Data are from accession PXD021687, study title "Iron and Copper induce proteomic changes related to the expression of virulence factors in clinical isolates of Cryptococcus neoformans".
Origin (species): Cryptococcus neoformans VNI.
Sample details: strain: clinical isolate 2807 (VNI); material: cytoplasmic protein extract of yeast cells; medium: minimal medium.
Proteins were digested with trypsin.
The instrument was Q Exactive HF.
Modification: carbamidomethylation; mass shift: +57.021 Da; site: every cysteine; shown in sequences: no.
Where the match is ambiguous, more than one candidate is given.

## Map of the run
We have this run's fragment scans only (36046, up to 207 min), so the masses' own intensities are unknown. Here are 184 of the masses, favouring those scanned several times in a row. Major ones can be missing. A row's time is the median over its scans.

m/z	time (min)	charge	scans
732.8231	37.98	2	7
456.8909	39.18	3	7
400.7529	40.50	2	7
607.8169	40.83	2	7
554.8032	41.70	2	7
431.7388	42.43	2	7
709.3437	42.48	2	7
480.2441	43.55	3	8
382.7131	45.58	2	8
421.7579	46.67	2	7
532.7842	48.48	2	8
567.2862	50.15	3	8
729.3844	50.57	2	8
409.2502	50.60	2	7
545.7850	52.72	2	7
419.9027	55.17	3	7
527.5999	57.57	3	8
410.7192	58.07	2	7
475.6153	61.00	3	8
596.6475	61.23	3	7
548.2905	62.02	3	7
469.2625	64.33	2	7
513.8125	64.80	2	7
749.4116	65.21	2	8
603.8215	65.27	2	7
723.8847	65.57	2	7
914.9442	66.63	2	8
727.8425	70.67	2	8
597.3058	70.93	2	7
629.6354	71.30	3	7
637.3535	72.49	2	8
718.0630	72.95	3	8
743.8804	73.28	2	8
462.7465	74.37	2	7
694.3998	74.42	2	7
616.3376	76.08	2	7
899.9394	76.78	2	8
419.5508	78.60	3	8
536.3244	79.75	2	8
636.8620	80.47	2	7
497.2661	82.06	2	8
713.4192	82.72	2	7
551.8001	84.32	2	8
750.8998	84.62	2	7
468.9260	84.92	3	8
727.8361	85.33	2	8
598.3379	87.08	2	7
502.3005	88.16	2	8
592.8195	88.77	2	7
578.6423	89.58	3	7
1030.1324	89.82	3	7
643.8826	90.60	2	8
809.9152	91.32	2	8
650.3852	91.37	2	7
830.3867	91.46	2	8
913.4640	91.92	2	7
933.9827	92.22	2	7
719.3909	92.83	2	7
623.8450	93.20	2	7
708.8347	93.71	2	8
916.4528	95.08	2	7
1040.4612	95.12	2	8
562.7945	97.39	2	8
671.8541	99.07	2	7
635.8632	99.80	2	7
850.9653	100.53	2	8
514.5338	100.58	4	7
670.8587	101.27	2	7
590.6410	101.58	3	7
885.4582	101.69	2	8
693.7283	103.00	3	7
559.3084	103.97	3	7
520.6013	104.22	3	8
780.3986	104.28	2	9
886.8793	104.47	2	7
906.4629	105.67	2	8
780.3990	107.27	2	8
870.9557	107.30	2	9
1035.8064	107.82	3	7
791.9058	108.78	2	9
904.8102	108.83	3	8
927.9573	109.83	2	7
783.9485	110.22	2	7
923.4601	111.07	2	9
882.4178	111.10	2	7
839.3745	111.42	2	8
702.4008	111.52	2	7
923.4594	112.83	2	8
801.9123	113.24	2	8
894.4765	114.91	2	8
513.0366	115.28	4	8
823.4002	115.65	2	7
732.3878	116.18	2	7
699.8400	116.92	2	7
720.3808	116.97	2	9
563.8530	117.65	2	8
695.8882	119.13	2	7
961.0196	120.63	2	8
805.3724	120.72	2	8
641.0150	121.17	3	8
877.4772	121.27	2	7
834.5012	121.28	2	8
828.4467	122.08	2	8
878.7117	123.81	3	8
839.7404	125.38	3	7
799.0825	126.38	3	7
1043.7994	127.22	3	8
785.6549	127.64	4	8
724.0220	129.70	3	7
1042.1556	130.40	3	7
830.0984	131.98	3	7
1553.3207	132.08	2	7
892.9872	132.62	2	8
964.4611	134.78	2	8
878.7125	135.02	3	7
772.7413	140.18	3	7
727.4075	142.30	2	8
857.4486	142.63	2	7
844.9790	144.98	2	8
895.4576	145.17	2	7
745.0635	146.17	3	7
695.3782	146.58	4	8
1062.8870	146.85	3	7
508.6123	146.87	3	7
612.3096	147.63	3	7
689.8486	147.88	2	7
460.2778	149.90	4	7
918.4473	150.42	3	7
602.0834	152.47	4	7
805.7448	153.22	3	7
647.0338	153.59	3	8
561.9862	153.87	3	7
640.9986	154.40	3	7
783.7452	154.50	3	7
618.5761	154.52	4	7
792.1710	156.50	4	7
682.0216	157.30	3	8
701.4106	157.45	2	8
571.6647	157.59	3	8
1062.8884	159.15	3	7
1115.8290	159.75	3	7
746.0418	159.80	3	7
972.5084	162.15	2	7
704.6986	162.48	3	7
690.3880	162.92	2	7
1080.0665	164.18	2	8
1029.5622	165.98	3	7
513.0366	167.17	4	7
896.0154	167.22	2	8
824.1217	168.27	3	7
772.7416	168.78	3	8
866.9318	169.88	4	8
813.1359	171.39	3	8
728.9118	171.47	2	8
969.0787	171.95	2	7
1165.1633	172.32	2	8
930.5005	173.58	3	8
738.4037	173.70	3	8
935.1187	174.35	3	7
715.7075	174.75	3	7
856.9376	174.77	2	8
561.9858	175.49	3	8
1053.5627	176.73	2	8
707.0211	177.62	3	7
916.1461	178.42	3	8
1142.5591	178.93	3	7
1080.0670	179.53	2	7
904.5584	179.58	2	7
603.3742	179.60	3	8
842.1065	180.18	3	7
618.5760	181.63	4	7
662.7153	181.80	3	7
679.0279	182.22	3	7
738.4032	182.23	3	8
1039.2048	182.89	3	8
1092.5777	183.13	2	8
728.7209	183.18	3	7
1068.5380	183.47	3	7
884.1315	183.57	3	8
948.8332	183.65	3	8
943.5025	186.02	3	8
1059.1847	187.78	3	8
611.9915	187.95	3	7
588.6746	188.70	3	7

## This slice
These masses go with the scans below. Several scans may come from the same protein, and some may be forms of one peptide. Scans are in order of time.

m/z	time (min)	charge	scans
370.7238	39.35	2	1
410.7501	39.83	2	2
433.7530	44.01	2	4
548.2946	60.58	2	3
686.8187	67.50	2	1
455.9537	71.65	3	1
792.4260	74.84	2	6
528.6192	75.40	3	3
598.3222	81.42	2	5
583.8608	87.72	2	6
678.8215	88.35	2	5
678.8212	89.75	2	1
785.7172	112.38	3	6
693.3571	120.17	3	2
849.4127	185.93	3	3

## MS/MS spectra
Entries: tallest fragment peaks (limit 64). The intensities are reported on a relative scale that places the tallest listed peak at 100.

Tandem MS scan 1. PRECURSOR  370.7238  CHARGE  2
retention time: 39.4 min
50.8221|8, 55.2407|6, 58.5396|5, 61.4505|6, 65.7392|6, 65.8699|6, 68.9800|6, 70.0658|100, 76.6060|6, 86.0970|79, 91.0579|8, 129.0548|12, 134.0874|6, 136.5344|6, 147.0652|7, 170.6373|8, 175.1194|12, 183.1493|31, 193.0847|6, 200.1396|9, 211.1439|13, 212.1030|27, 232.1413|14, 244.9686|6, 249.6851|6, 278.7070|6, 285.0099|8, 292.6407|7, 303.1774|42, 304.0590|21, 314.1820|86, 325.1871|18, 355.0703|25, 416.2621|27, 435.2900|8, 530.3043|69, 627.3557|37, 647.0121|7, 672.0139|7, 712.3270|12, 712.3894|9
Proposed sequence: LPNIAGR (confidence 99%)
Identified fragments: 70.0658 -> immonium P, 86.0970 -> immonium L/I, 175.1194 -> y1, 183.1493 -> a2, 211.1439 -> b2, 212.1030 -> internal PN, 232.1413 -> y2, 303.1774 -> y3, 314.1820 -> y6^2, 325.1871 -> b3, 416.2621 -> y4, 530.3043 -> y5, 627.3557 -> y6

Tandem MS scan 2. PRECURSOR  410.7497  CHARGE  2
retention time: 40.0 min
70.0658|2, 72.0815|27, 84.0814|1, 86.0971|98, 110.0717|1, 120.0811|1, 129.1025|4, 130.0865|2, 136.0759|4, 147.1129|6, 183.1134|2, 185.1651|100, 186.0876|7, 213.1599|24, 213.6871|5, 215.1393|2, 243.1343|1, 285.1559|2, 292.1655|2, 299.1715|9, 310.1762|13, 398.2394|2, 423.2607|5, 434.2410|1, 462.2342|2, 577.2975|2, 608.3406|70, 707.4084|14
Proposed sequence: LVGQIYK (confidence 99%)
Identified fragments: 72.0815 -> immonium V, 84.0814 -> immonium K-NH3, 86.0971 -> immonium L/I, 129.1025 -> y1-H2O, 130.0865 -> y1-NH3, 136.0759 -> immonium Y, 147.1129 -> y1, 185.1651 -> a2, 186.0876 -> internal GQ, 213.1599 -> b2, 285.1559 -> internal VGQ, 292.1655 -> y2-H2O, 299.1715 -> internal GQI, 310.1762 -> y2, 398.2394 -> b4, 423.2607 -> y3, 462.2342 -> internal GQIY, 608.3406 -> y5, 707.4084 -> y6

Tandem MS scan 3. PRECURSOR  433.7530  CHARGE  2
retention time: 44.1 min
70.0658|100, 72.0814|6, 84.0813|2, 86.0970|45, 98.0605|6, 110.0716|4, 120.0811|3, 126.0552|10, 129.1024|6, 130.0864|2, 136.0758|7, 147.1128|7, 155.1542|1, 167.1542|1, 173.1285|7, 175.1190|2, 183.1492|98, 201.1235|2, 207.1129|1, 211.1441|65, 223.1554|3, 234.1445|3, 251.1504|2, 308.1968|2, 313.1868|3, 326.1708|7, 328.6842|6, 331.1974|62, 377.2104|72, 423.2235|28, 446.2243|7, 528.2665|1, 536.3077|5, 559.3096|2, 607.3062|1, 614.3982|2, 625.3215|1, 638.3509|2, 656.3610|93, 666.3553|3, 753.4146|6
Proposed sequence: LPPIDPSK (confidence 99%)
Identified fragments: 70.0658 -> immonium P, 84.0813 -> immonium K-NH3, 86.0970 -> immonium L/I, 129.1024 -> y1-H2O, 130.0864 -> y1-NH3, 147.1128 -> y1, 183.1492 -> a2, 211.1441 -> b2, 234.1445 -> y2, 308.1968 -> b3, 313.1868 -> y3-H2O, 326.1708 -> internal PID, 328.6842 -> y6^2, 331.1974 -> y3, 377.2104 -> y7^2, 423.2235 -> internal PPID, 446.2243 -> y4, 536.3077 -> b5, 559.3096 -> y5, 607.3062 -> internal PPIDPS, 638.3509 -> y6-H2O, 656.3610 -> y6, 753.4146 -> y7

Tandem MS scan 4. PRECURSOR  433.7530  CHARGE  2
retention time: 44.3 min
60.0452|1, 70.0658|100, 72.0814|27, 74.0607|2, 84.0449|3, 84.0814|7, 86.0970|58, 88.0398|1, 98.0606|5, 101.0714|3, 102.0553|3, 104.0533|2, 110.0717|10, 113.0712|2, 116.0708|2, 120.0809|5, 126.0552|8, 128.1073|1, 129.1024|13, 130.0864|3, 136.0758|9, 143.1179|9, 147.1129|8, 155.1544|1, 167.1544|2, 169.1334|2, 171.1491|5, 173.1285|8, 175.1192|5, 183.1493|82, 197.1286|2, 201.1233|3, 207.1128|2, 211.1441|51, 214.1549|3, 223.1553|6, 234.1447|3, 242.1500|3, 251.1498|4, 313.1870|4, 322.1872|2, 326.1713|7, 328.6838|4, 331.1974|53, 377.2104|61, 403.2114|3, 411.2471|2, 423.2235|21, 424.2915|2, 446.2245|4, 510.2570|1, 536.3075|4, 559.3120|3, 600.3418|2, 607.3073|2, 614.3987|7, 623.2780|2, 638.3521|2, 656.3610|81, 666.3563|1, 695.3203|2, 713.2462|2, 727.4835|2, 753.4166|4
The same precursor as scan 3 and at about the same time. Recurring here: scan 3's y2, y3, y4, y5, y6, y6^2, y7 and y7^2.
Proposed sequence: LPPIDPSK (confidence 99%)
Identified fragments: 60.0452 -> immonium S, 70.0658 -> immonium P, 84.0814 -> immonium K-NH3, 86.0970 -> immonium L/I, 88.0398 -> immonium D, 129.1024 -> y1-H2O, 130.0864 -> y1-NH3, 147.1129 -> y1, 183.1493 -> a2, 211.1441 -> b2, 234.1447 -> y2, 313.1870 -> y3-H2O, 326.1713 -> internal PID, 328.6838 -> y6^2, 331.1974 -> y3, 377.2104 -> y7^2, 423.2235 -> internal PPID, 446.2245 -> y4, 510.2570 -> internal PIDPS, 536.3075 -> b5, 559.3120 -> y5, 607.3073 -> internal PPIDPS, 638.3521 -> y6-H2O, 656.3610 -> y6, 753.4166 -> y7

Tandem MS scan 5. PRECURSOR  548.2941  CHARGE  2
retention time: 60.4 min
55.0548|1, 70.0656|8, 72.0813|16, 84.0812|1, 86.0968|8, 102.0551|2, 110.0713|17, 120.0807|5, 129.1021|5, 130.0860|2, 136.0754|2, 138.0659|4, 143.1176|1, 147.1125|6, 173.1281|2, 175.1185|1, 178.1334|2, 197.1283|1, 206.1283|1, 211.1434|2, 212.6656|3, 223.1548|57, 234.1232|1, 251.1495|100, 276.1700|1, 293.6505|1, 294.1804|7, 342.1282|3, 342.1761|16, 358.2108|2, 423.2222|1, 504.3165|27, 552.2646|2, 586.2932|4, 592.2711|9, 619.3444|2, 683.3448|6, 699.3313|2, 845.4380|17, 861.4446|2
Proposed sequence: HLPEDPLFK (confidence 99%)
Identified fragments: 70.0656 -> immonium P, 84.0812 -> immonium K-NH3, 86.0968 -> immonium L/I, 102.0551 -> immonium E, 110.0713 -> immonium H, 120.0807 -> immonium F, 129.1021 -> y1-H2O, 130.0860 -> y1-NH3, 147.1125 -> y1, 211.1434 -> internal LP, 223.1548 -> a2, 251.1495 -> b2, 276.1700 -> y2-H2O, 294.1804 -> y2, 342.1282 -> internal PED, 358.2108 -> internal PLF, 423.2222 -> y7^2, 504.3165 -> y4, 552.2646 -> internal PEDPL, 592.2711 -> b5, 619.3444 -> y5, 699.3313 -> internal PEDPLF, 845.4380 -> y7

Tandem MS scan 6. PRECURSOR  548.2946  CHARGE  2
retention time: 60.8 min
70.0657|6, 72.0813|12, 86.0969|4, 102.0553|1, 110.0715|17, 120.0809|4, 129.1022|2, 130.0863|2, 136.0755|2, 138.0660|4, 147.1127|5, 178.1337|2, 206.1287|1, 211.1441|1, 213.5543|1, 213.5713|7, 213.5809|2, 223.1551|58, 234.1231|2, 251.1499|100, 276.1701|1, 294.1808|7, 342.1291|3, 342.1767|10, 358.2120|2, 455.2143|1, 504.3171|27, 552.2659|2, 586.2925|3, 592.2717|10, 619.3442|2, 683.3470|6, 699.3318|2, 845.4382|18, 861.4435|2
Same precursor as scan 5 and at about the same time. The peaks in common include that scan's b2, b5, y1, y2, y4, y5 and y7.
Proposed sequence: HLPEDPLFK (confidence 99%)
Identified fragments: 70.0657 -> immonium P, 86.0969 -> immonium L/I, 102.0553 -> immonium E, 110.0715 -> immonium H, 120.0809 -> immonium F, 129.1022 -> y1-H2O, 130.0863 -> y1-NH3, 147.1127 -> y1, 211.1441 -> internal LP, 223.1551 -> a2, 251.1499 -> b2, 276.1701 -> y2-H2O, 294.1808 -> y2, 342.1291 -> internal PED, 358.2120 -> internal PLF, 455.2143 -> internal LPED, 504.3171 -> y4, 552.2659 -> internal PEDPL, 592.2717 -> b5, 619.3442 -> y5, 699.3318 -> internal PEDPLF, 845.4382 -> y7

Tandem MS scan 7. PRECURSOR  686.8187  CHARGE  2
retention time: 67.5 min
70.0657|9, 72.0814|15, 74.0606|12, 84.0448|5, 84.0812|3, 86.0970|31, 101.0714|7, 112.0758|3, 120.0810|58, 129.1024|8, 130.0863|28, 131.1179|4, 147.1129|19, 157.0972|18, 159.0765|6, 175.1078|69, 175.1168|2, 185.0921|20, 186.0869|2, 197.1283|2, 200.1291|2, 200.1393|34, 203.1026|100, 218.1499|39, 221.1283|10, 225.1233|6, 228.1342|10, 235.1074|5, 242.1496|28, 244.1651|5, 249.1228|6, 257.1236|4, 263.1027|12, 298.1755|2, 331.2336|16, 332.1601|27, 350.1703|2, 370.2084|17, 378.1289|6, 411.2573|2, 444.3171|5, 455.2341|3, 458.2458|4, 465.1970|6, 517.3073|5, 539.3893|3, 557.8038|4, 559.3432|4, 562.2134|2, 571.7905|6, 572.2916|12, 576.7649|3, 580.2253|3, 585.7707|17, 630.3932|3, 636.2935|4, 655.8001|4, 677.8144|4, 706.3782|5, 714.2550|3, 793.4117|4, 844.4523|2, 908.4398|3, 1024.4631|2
Proposed sequence: TTFDDSM(+15.99)DLIAK (confidence 99%)
Identified fragments: 74.0606 -> a1, 84.0812 -> immonium K-NH3, 86.0970 -> immonium L/I, 120.0810 -> immonium F, 129.1024 -> y1-H2O, 130.0863 -> y1-NH3, 147.1129 -> y1, 175.1078 -> a2, 185.0921 -> b2-H2O, 200.1393 -> y2-H2O, 203.1026 -> b2, 218.1499 -> y2, 221.1283 -> internal TF-CO, 235.1074 -> internal FD-CO, 249.1228 -> internal TF, 263.1027 -> internal FD, 331.2336 -> y3, 332.1601 -> b3-H2O, 350.1703 -> b3, 378.1289 -> internal FDD, 444.3171 -> y4, 465.1970 -> b4, 559.3432 -> y5, 562.2134 -> b5-H2O, 576.7649 -> y10-H2O^2, 580.2253 -> b5, 585.7707 -> y10^2, 636.2935 -> y11^2, 677.8144 -> parent-H2O^2, 706.3782 -> y6, 793.4117 -> y7, 908.4398 -> y8

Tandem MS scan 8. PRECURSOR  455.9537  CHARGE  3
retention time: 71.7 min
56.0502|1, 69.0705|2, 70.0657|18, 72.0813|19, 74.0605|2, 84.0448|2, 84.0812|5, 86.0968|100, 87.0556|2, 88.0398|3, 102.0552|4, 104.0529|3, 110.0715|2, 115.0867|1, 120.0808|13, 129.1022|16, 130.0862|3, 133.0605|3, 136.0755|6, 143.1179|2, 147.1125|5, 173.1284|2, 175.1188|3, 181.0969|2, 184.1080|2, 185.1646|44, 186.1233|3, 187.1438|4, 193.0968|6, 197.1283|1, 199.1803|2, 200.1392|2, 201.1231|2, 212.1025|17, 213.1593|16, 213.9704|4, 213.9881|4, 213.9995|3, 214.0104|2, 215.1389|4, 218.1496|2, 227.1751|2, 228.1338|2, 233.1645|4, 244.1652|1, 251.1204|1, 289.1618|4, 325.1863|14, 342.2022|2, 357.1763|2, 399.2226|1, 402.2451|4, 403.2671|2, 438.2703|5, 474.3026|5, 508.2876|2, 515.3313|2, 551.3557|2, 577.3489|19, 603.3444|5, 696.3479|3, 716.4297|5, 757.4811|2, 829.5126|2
Proposed sequence: IVPNILLEAGKAK (confidence 99%)
Identified fragments: 70.0657 -> immonium P, 72.0813 -> immonium V, 74.0605 -> y1^2, 84.0448 -> immonium E-H2O, 84.0812 -> immonium K-NH3, 86.0968 -> immonium L/I, 87.0556 -> immonium N, 102.0552 -> immonium E, 129.1022 -> y1-H2O, 130.0862 -> y1-NH3, 147.1125 -> y1, 184.1080 -> internal PN-CO, 185.1646 -> a2, 186.1233 -> internal GK, 197.1283 -> internal VP, 199.1803 -> internal IL-CO, 200.1392 -> y2-H2O, 201.1231 -> y2-NH3, 212.1025 -> internal PN, 213.1593 -> b2, 218.1496 -> y2, 227.1751 -> internal IL, 228.1338 -> internal NI, 325.1863 -> internal PNI, 403.2671 -> y4, 438.2703 -> internal PNIL, 474.3026 -> y5, 551.3557 -> internal PNILL, 577.3489 -> y11^2, 603.3444 -> y6, 716.4297 -> y7, 829.5126 -> y8

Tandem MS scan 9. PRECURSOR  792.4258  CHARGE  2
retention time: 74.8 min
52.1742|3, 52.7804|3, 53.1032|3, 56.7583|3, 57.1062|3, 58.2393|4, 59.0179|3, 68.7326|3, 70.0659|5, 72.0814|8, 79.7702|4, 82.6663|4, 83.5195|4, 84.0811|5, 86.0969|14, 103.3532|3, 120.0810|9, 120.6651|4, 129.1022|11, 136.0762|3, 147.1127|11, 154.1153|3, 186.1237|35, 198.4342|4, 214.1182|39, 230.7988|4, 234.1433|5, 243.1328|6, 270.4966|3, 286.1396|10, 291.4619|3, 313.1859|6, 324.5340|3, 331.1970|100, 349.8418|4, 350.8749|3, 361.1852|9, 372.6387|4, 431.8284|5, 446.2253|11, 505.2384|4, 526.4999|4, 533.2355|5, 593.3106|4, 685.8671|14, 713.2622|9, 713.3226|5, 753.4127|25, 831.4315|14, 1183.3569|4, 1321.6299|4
Relative to scan 3, this peptide measures about 717.35 Da heavier. The peaks in common include scan 3's y1, y2, y3, y4 and y7.
Proposed sequence: NVFGDGKLPPIDPSK (confidence 99%)
Identified fragments: 70.0659 -> immonium P, 72.0814 -> immonium V, 84.0811 -> immonium K-NH3, 86.0969 -> immonium L/I, 120.0810 -> immonium F, 129.1022 -> y1-H2O, 147.1127 -> y1, 186.1237 -> a2, 214.1182 -> b2, 234.1433 -> y2, 313.1859 -> y3-H2O, 331.1970 -> y3, 361.1852 -> b3, 446.2253 -> y4, 505.2384 -> a5, 533.2355 -> b5, 685.8671 -> y13^2, 753.4127 -> y7, 831.4315 -> b8

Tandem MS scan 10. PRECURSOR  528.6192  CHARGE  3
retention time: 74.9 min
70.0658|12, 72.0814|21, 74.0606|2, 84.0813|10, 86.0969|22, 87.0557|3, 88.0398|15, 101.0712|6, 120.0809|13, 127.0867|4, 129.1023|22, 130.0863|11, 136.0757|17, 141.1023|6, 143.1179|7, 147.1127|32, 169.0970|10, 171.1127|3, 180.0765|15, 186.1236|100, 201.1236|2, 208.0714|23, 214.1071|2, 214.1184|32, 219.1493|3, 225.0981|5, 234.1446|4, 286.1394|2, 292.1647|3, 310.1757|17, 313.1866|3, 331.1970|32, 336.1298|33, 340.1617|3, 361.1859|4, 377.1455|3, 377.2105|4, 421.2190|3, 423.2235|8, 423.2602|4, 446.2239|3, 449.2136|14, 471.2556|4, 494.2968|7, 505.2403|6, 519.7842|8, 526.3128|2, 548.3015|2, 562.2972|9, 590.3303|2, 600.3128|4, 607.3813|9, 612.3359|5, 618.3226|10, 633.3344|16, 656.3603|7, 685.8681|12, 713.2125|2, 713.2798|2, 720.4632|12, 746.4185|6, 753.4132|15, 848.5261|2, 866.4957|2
Same neutral mass as scan 9, in a different charge state and at about the same time. The peaks in common include scan 9's b2, b3, y1, y2, y3, y4, y7 and y13^2.
Proposed sequence: NVFGDGKLPPIDPSK (confidence 99%)
Identified fragments: 70.0658 -> immonium P, 72.0814 -> immonium V, 74.0606 -> y1^2, 84.0813 -> immonium K-NH3, 86.0969 -> immonium L/I, 87.0557 -> a1, 88.0398 -> immonium D, 120.0809 -> immonium F, 129.1023 -> y1-H2O, 130.0863 -> y1-NH3, 147.1127 -> y1, 186.1236 -> a2, 214.1184 -> b2, 234.1446 -> y2, 313.1866 -> y3-H2O, 331.1970 -> y3, 361.1859 -> b3, 377.1455 -> internal FGDG, 377.2105 -> y7^2, 423.2235 -> internal PPID, 446.2239 -> y4, 526.3128 -> y10^2, 612.3359 -> y12^2, 618.3226 -> b12-H2O^2, 656.3603 -> y6, 685.8681 -> y13^2, 753.4132 -> y7, 866.4957 -> y8

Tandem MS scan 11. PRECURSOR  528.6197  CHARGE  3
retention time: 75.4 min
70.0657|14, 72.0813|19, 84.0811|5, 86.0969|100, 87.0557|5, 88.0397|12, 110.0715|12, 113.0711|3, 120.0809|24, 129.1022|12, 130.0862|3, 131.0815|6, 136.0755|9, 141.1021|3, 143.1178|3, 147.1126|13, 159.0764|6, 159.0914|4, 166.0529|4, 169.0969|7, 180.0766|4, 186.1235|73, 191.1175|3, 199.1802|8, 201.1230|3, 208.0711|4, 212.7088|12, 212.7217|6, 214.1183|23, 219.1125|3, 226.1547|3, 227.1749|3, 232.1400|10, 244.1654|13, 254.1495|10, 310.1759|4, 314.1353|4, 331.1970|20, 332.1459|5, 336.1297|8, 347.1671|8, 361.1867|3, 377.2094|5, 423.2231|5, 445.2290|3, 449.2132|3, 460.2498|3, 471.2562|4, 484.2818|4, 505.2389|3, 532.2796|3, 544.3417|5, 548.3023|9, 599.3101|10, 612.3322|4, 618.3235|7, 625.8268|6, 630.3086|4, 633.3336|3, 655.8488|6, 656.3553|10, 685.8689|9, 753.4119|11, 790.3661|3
The same neutral mass as scan 9, at another charge. The peaks in common include scan 9's b2, b3, y1, y3, y7 and y13^2.
Proposed sequence: NVFGDGKLPPIDPSK (confidence 85%)
Identified fragments: 70.0657 -> immonium P, 72.0813 -> immonium V, 84.0811 -> immonium K-NH3, 86.0969 -> immonium L/I, 87.0557 -> a1, 88.0397 -> immonium D, 120.0809 -> immonium F, 129.1022 -> y1-H2O, 130.0862 -> y1-NH3, 147.1126 -> y1, 186.1235 -> a2, 214.1183 -> b2, 331.1970 -> y3, 361.1867 -> b3, 377.2094 -> y7^2, 423.2231 -> internal PPID, 612.3322 -> y12^2, 618.3235 -> b12-H2O^2, 656.3553 -> y6, 685.8689 -> y13^2, 753.4119 -> y7
Apparently also in the isolation window: GHHIANLDPLHISGADLDGR, 4+, precursor 527.77. Ions: 232.1400 -> y2, 332.1459 -> b3, 347.1671 -> y3, 445.2290 -> b4, 460.2498 -> y4, 630.3086 -> b6, 790.3661 -> y8

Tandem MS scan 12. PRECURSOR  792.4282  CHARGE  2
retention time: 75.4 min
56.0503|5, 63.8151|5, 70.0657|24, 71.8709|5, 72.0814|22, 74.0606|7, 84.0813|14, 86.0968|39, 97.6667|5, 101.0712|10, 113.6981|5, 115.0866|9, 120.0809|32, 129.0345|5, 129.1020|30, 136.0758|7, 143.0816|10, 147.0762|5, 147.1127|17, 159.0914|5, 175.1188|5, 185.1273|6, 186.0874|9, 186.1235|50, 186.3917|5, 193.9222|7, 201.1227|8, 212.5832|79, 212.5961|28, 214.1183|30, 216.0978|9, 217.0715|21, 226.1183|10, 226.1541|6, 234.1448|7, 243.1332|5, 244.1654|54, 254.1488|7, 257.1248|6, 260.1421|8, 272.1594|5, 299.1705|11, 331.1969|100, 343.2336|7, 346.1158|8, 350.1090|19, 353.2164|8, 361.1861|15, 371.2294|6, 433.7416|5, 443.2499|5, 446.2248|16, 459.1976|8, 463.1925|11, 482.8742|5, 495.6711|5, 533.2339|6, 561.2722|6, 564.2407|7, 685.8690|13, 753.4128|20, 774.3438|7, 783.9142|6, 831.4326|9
Same neutral mass as scan 11, at another charge and at about the same time. Shared peaks include scan 11's b2, b3, y1, y3, y7 and y13^2.
Proposed sequence: NVFGDGKLPPIDPSK (confidence 99%)
Identified fragments: 70.0657 -> immonium P, 72.0814 -> immonium V, 84.0813 -> immonium K-NH3, 86.0968 -> immonium L/I, 120.0809 -> immonium F, 129.1020 -> y1-H2O, 147.1127 -> y1, 186.1235 -> a2, 214.1183 -> b2, 234.1448 -> y2, 331.1969 -> y3, 361.1861 -> b3, 446.2248 -> y4, 533.2339 -> b5, 685.8690 -> y13^2, 753.4128 -> y7, 783.9142 -> parent-NH3^2, 831.4326 -> b8

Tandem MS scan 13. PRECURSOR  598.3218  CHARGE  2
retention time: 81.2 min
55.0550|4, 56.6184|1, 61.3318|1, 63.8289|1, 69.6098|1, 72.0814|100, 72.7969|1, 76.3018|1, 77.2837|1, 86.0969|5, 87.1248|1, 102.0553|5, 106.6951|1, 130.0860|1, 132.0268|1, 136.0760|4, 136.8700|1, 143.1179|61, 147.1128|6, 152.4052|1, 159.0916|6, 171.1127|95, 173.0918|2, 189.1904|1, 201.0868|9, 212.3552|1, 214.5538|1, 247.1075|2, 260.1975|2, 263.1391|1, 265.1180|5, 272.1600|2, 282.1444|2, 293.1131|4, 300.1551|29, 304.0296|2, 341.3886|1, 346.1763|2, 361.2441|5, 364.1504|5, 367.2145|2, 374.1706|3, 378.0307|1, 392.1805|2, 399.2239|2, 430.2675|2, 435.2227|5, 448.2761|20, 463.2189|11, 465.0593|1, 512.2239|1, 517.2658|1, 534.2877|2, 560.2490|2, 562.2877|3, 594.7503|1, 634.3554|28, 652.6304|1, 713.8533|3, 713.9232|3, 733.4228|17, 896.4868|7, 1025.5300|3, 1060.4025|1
Proposed sequence: VAEYVWSTLK (confidence 99%)
Identified fragments: 72.0814 -> immonium V, 86.0969 -> immonium L/I, 102.0553 -> immonium E, 130.0860 -> y1-NH3, 136.0760 -> immonium Y, 143.1179 -> a2, 147.1128 -> y1, 159.0916 -> immonium W, 171.1127 -> b2, 173.0918 -> internal AE-CO, 201.0868 -> internal AE, 260.1975 -> y2, 263.1391 -> internal YV, 265.1180 -> internal EY-CO, 272.1600 -> a3, 282.1444 -> b3-H2O, 293.1131 -> internal EY, 300.1551 -> b3, 361.2441 -> y3, 364.1504 -> internal AEY, 367.2145 -> y6^2, 374.1706 -> internal EYV-H2O, 392.1805 -> internal EYV, 430.2675 -> y4-H2O, 435.2227 -> a4, 448.2761 -> y4, 463.2189 -> b4, 534.2877 -> a5, 562.2877 -> b5, 634.3554 -> y5, 733.4228 -> y6, 896.4868 -> y7, 1025.5300 -> y8

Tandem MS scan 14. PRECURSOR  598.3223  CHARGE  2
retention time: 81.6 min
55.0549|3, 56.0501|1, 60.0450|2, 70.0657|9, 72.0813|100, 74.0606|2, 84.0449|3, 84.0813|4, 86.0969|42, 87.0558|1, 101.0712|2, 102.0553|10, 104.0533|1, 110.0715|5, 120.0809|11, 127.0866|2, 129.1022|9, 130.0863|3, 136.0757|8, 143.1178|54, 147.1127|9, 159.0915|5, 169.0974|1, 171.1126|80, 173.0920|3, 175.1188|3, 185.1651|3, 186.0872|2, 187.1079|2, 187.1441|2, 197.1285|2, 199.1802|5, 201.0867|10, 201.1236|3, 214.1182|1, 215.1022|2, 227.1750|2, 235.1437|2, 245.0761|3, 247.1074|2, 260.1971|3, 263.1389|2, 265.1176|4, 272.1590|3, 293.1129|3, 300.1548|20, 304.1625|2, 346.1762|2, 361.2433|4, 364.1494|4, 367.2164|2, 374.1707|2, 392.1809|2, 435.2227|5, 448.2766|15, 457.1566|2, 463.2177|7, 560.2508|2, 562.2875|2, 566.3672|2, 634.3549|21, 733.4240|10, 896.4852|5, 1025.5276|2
Same precursor as scan 13 and at about the same time. The peaks in common include that scan's y2, y3, y4, y5, y6, y6^2, y7 and y8.
Proposed sequence: VAEYVWSTLK (confidence 99%)
Identified fragments: 60.0450 -> immonium S, 72.0813 -> immonium V, 74.0606 -> immonium T, 84.0449 -> immonium E-H2O, 84.0813 -> immonium K-NH3, 86.0969 -> immonium L/I, 102.0553 -> immonium E, 129.1022 -> y1-H2O, 130.0863 -> y1-NH3, 136.0757 -> immonium Y, 143.1178 -> a2, 147.1127 -> y1, 159.0915 -> immonium W, 171.1126 -> b2, 173.0920 -> internal AE-CO, 201.0867 -> internal AE, 235.1437 -> internal YV-CO, 260.1971 -> y2, 263.1389 -> internal YV, 265.1176 -> internal EY-CO, 272.1590 -> a3, 293.1129 -> internal EY, 300.1548 -> b3, 361.2433 -> y3, 364.1494 -> internal AEY, 367.2164 -> y6^2, 374.1707 -> internal EYV-H2O, 392.1809 -> internal EYV, 435.2227 -> a4, 448.2766 -> y4, 463.2177 -> b4, 562.2875 -> b5, 634.3549 -> y5, 733.4240 -> y6, 896.4852 -> y7, 1025.5276 -> y8

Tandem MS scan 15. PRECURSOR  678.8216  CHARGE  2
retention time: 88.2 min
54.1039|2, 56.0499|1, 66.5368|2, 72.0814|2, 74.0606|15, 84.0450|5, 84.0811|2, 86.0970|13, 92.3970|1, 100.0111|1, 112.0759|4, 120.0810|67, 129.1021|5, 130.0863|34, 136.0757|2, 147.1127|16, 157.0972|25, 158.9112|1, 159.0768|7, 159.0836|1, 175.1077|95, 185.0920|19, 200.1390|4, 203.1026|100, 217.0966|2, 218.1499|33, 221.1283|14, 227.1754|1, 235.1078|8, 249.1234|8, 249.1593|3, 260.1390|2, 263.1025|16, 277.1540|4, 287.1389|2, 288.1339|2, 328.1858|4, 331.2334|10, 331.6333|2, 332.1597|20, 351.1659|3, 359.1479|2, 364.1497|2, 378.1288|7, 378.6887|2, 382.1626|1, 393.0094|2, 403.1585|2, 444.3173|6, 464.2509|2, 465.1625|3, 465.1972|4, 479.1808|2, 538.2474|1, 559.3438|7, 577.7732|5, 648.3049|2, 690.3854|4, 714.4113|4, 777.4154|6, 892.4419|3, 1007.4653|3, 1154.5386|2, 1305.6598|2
Relative to scan 7, this peptide measures about 15.99 Da lighter. The peaks in common include that scan's b2, b4, y1, y2, y3, y4 and y5. Shifted by that mass, divided by the ion's charge: that scan's y6 to 690.3854, y7 to 777.4154, y8 to 892.4419, y10^2 to 577.7732.
Proposed sequence: TTFDDSMDLIAK (confidence 99%)
Identified fragments: 74.0606 -> a1, 84.0811 -> immonium K-NH3, 86.0970 -> immonium L/I, 120.0810 -> immonium F, 129.1021 -> y1-H2O, 130.0863 -> y1-NH3, 147.1127 -> y1, 175.1077 -> a2, 185.0920 -> b2-H2O, 200.1390 -> y2-H2O, 203.1026 -> b2, 218.1499 -> y2, 221.1283 -> internal TF-CO, 227.1754 -> internal LI, 235.1078 -> internal FD-CO, 249.1234 -> internal TF, 263.1025 -> internal FD, 331.2334 -> y3, 332.1597 -> b3-H2O, 364.1497 -> internal TFD, 378.1288 -> internal FDD, 444.3173 -> y4, 465.1625 -> internal FDDS, 465.1972 -> b4, 559.3438 -> y5, 577.7732 -> y10^2, 690.3854 -> y6, 777.4154 -> y7, 892.4419 -> y8, 1007.4653 -> y9, 1154.5386 -> y10

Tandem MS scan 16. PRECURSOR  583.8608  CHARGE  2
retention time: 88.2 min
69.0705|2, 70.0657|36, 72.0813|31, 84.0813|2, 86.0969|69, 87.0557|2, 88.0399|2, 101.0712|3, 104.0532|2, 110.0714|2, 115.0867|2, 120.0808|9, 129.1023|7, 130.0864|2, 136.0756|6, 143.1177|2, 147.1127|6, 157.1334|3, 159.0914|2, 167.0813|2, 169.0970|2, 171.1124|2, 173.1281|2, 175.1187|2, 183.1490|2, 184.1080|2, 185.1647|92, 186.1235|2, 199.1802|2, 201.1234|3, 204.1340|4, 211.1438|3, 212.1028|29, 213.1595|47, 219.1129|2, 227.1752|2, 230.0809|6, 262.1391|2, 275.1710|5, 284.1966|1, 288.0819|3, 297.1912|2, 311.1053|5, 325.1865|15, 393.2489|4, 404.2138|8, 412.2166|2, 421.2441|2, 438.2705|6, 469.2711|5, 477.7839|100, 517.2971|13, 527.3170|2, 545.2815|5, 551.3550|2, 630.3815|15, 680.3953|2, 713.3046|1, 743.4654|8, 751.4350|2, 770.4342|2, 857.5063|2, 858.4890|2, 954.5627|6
Compared with scan 8, the neutral mass is about 199.13 Da lighter. Recurring here: that scan's b2 and y1. Shifted by that mass: that scan's y4 to 204.1340 (y2 here), y5 to 275.1710 (y3 here), y6 to 404.2138 (y4 here), y7 to 517.2971 (y5 here), y8 to 630.3815 (y6 here).
Proposed sequence: IVPNILLEAGK (confidence 99%)
Identified fragments: 70.0657 -> immonium P, 72.0813 -> immonium V, 84.0813 -> immonium K-NH3, 86.0969 -> immonium L/I, 87.0557 -> immonium N, 129.1023 -> y1-H2O, 130.0864 -> y1-NH3, 147.1127 -> y1, 184.1080 -> internal PN-CO, 185.1647 -> a2, 186.1235 -> y2-H2O, 199.1802 -> internal IL-CO, 204.1340 -> y2, 212.1028 -> internal PN, 213.1595 -> b2, 227.1752 -> internal IL, 275.1710 -> y3, 325.1865 -> internal PNI, 404.2138 -> y4, 438.2705 -> internal PNIL, 469.2711 -> y9-NH3^2, 477.7839 -> y9^2, 517.2971 -> y5, 527.3170 -> y10^2, 551.3550 -> internal PNILL, 630.3815 -> y6, 680.3953 -> internal PNILLE, 743.4654 -> y7, 857.5063 -> y8, 954.5627 -> y9

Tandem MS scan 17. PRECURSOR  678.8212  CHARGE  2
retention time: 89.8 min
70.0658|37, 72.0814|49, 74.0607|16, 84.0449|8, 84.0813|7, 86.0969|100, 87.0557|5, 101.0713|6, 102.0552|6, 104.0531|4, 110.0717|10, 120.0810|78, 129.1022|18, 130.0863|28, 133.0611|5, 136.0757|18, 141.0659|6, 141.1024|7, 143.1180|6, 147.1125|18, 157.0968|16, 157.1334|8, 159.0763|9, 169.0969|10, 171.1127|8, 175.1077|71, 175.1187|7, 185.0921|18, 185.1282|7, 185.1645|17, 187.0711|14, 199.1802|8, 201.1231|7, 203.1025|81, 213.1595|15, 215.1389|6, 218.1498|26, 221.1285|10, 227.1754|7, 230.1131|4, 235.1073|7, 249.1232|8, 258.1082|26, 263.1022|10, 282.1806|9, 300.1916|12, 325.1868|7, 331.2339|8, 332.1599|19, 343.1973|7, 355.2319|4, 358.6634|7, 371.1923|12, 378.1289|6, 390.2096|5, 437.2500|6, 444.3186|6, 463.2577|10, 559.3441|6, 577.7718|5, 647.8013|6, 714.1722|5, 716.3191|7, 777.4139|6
Same precursor as scan 15, but 2 min later. Recurring here: that scan's b2, y1, y2, y3, y4, y5, y7 and y10^2.
Proposed sequence: TTFDDSMDLIAK (confidence 99%)
Identified fragments: 74.0607 -> a1, 84.0813 -> immonium K-NH3, 86.0969 -> immonium L/I, 104.0531 -> immonium M, 120.0810 -> immonium F, 129.1022 -> y1-H2O, 130.0863 -> y1-NH3, 147.1125 -> y1, 157.1334 -> internal IA-CO, 175.1077 -> a2, 185.0921 -> b2-H2O, 185.1282 -> internal IA, 199.1802 -> internal LI-CO, 201.1231 -> y2-NH3, 203.1025 -> b2, 218.1498 -> y2, 221.1285 -> internal TF-CO, 227.1754 -> internal LI, 235.1073 -> internal FD-CO, 249.1232 -> internal TF, 263.1022 -> internal FD, 331.2339 -> y3, 332.1599 -> b3-H2O, 378.1289 -> internal FDD, 444.3186 -> y4, 559.3441 -> y5, 577.7718 -> y10^2, 777.4139 -> y7

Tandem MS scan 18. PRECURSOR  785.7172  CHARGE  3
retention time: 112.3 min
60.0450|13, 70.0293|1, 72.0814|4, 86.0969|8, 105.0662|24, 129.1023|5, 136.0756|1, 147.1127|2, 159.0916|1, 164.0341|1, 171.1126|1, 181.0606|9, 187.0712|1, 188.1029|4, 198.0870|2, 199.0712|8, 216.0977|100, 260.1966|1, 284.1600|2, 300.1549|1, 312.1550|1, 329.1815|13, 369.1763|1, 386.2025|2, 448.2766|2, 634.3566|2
Compared with scan 14, this peptide measures about 1159.50 Da heavier. Shared peaks include scan 14's y1, y2, y4 and y5.
Proposed sequence: SQIGEDASDEKVAEYVWSTLK (confidence 90%)
Identified fragments: 60.0450 -> a1, 72.0814 -> immonium V, 86.0969 -> immonium L/I, 129.1023 -> y1-H2O, 136.0756 -> immonium Y, 147.1127 -> y1, 159.0916 -> immonium W, 171.1126 -> internal IG, 187.0712 -> internal GE, 188.1029 -> a2, 198.0870 -> b2-H2O, 199.0712 -> b2-NH3, 216.0977 -> b2, 260.1966 -> y2, 300.1549 -> internal IGE, 312.1550 -> b3-NH3, 329.1815 -> b3, 369.1763 -> b4-NH3, 386.2025 -> b4, 448.2766 -> y4, 634.3566 -> y5

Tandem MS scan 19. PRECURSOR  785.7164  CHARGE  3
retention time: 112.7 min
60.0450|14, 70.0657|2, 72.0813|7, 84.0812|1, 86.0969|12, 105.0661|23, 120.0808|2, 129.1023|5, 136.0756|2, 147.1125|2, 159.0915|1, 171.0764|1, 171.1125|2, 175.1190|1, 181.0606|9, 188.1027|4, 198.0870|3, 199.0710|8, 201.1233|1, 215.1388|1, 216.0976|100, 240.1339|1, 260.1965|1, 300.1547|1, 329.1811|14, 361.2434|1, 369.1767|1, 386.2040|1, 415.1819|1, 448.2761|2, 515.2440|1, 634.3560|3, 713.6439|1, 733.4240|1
The same precursor as scan 18 and at about the same time. The peaks in common include that scan's b2, b3, b4, y1, y2, y4 and y5.
Proposed sequence: SQIGEDASDEKVAEYVWSTLK (confidence 99%)
Identified fragments: 60.0450 -> a1, 72.0813 -> immonium V, 84.0812 -> immonium K-NH3, 86.0969 -> immonium L/I, 129.1023 -> y1-H2O, 136.0756 -> immonium Y, 147.1125 -> y1, 159.0915 -> immonium W, 171.1125 -> internal IG, 188.1027 -> a2, 198.0870 -> b2-H2O, 199.0710 -> b2-NH3, 215.1388 -> internal TL, 216.0976 -> b2, 260.1965 -> y2, 300.1547 -> internal IGE, 329.1811 -> b3, 361.2434 -> y3, 369.1767 -> b4-NH3, 386.2040 -> b4, 415.1819 -> internal IGED, 448.2761 -> y4, 515.2440 -> b5, 634.3560 -> y5, 733.4240 -> y6

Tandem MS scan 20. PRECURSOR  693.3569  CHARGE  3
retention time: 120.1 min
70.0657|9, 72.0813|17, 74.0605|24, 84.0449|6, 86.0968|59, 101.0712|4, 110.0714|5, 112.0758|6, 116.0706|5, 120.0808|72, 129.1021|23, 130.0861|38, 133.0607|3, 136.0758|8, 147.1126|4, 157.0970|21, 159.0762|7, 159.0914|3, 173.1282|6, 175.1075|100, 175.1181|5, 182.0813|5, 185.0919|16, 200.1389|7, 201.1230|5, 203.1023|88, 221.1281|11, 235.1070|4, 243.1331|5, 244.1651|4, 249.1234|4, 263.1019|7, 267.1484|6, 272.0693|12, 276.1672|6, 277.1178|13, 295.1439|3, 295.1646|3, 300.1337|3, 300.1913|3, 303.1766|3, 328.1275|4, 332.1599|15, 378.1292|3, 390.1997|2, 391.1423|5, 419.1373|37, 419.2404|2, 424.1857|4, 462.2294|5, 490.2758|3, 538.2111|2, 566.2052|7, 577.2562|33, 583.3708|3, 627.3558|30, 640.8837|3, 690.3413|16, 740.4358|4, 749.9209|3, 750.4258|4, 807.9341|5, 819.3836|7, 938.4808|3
Compared with scan 1, this peptide measures about 1337.62 Da heavier. The peaks in common include scan 1's y1, y3 and y6.
Proposed sequence: TTFDDSMDLIAKLPNIAGR (confidence 90%)
Identified fragments: 70.0657 -> immonium P, 74.0605 -> a1, 86.0968 -> immonium L/I, 120.0808 -> immonium F, 175.1075 -> a2, 175.1181 -> y1, 185.0919 -> b2-H2O, 200.1389 -> internal AK, 203.1023 -> b2, 221.1281 -> internal TF-CO, 235.1070 -> internal FD-CO, 249.1234 -> internal TF, 263.1019 -> internal FD, 303.1766 -> y3, 332.1599 -> b3-H2O, 378.1292 -> internal FDD, 583.3708 -> y11^2, 627.3558 -> y6, 640.8837 -> y12^2, 740.4358 -> y7, 749.9209 -> y14^2, 750.4258 -> y14^2 iso1, 938.4808 -> y17^2

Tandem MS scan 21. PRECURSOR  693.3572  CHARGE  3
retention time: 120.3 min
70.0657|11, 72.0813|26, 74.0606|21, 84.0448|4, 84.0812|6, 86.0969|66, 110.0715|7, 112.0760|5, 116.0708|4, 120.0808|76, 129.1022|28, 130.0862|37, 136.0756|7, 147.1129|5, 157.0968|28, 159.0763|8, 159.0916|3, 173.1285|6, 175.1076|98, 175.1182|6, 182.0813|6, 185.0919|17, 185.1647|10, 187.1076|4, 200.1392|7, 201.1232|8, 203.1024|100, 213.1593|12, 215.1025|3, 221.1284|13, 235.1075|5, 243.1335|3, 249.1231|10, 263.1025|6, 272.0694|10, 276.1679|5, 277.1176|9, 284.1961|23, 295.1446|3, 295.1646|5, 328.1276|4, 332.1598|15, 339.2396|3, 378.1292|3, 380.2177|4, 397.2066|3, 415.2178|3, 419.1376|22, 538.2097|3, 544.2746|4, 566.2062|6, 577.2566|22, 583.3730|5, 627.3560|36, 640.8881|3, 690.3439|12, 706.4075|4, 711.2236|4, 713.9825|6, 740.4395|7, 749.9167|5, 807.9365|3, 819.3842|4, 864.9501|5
The same precursor as scan 20 and at about the same time. The peaks in common include scan 20's b2, y1, y6, y7, y11^2, y12^2 and y14^2.
Proposed sequence: TTFDDSMDLIAKLPNIAGR (confidence 99%)
Identified fragments: 70.0657 -> immonium P, 74.0606 -> a1, 84.0812 -> immonium K-NH3, 86.0969 -> immonium L/I, 120.0808 -> immonium F, 175.1076 -> a2, 175.1182 -> y1, 185.0919 -> b2-H2O, 200.1392 -> internal AK, 203.1024 -> b2, 221.1284 -> internal TF-CO, 235.1075 -> internal FD-CO, 249.1231 -> internal TF, 263.1025 -> internal FD, 332.1598 -> b3-H2O, 339.2396 -> internal KLP, 378.1292 -> internal FDD, 583.3730 -> y11^2, 627.3560 -> y6, 640.8881 -> y12^2, 706.4075 -> y13^2, 740.4395 -> y7, 749.9167 -> y14^2, 864.9501 -> y16^2

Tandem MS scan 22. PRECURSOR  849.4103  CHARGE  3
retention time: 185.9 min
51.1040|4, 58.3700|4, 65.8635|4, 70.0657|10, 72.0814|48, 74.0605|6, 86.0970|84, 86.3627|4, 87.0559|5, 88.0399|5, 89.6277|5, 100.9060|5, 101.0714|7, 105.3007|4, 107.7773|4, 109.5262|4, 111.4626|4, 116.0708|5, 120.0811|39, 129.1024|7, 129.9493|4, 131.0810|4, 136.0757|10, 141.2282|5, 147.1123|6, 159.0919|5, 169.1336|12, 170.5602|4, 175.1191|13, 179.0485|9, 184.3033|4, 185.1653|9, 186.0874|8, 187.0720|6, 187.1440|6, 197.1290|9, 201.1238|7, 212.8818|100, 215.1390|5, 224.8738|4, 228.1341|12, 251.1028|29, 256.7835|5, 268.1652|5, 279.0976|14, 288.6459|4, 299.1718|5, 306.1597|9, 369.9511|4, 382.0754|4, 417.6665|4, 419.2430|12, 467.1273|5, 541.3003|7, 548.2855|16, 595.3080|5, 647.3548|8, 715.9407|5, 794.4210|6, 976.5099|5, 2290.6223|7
Proposed sequence: DYSANLATLLGFGENADFVELMR (confidence 90%)
Identified fragments: 72.0814 -> immonium V, 74.0605 -> immonium T, 86.0970 -> immonium L/I, 87.0559 -> immonium N, 88.0399 -> a1, 120.0811 -> immonium F, 136.0757 -> immonium Y, 175.1191 -> y1, 186.0874 -> internal AN, 187.0720 -> internal GE, 187.1440 -> internal TL-CO, 197.1290 -> internal TL-H2O, 215.1390 -> internal TL, 228.1341 -> internal NL, 251.1028 -> a2, 279.0976 -> b2, 299.1718 -> internal ANL, 306.1597 -> y2, 419.2430 -> y3, 548.2855 -> y4, 647.3548 -> y5, 794.4210 -> y6

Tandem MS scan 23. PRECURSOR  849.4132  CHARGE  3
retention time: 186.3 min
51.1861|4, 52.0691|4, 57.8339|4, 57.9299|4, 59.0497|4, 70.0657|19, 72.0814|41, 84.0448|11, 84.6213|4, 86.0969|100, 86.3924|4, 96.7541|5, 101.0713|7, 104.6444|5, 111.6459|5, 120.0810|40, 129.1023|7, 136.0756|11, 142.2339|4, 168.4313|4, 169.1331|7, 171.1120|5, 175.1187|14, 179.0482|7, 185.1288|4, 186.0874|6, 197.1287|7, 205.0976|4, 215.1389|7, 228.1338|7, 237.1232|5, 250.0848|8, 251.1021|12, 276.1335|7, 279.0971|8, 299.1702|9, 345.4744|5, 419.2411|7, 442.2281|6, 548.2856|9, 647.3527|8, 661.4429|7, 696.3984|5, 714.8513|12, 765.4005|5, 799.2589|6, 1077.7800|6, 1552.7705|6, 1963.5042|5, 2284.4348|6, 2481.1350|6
The same precursor as scan 22 and at about the same time. The peaks in common include scan 22's b2, y1, y3, y4 and y5.
Proposed sequence: DYSANLATLLGFGENADFVELMR (confidence 60%)
Identified fragments: 72.0814 -> immonium V, 84.0448 -> immonium E-H2O, 86.0969 -> immonium L/I, 120.0810 -> immonium F, 136.0756 -> immonium Y, 171.1120 -> internal LG, 175.1187 -> y1, 185.1288 -> internal LA, 186.0874 -> internal AN, 197.1287 -> internal TL-H2O, 205.0976 -> internal GF, 215.1389 -> internal TL, 228.1338 -> internal NL, 251.1021 -> a2, 279.0971 -> b2, 299.1702 -> internal ANL, 419.2411 -> y3, 548.2856 -> y4, 647.3527 -> y5

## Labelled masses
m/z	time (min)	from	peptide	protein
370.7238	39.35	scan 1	LPNIAGR	Citrate synthase (J9VHV5)
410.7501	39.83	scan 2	LVGQIYK	Citrate synthase (J9VHV5)
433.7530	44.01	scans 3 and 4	LPPIDPSK	Citrate synthase (J9VHV5)
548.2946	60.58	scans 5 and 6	HLPEDPLFK	Citrate synthase (J9VHV5)
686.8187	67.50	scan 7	TTFDDSM(+15.99)DLIAK	Citrate synthase (J9VHV5)
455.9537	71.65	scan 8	IVPNILLEAGKAK	Citrate synthase (J9VHV5)
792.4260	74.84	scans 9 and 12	NVFGDGKLPPIDPSK	Citrate synthase (J9VHV5)
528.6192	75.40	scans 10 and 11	NVFGDGKLPPIDPSK	Citrate synthase (J9VHV5)
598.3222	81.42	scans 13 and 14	VAEYVWSTLK	Citrate synthase (J9VHV5)
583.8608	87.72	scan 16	IVPNILLEAGK	Citrate synthase (J9VHV5)
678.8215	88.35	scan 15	TTFDDSMDLIAK	Citrate synthase (J9VHV5)
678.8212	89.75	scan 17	TTFDDSMDLIAK	Citrate synthase (J9VHV5)
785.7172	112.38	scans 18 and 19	SQIGEDASDEKVAEYVWSTLK	Citrate synthase (J9VHV5)
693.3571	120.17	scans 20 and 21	TTFDDSMDLIAKLPNIAGR	Citrate synthase (J9VHV5)
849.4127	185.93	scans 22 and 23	DYSANLATLLGFGENADFVELMR	Citrate synthase (J9VHV5)

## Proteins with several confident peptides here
- Scans 1, 2, 3, 4, 5, 6, 7, 8, 9, 10, 11, 12, 13, 14, 15, 16, 17, 18, 19, 20, 21 and 22: 12 peptides of Citrate synthase (CNAG_00061, J9VHV5). These scans cover residues 197-215, 219-256, 317-337 and 367-395 of its 464 residues. Scan 23 may belong here too.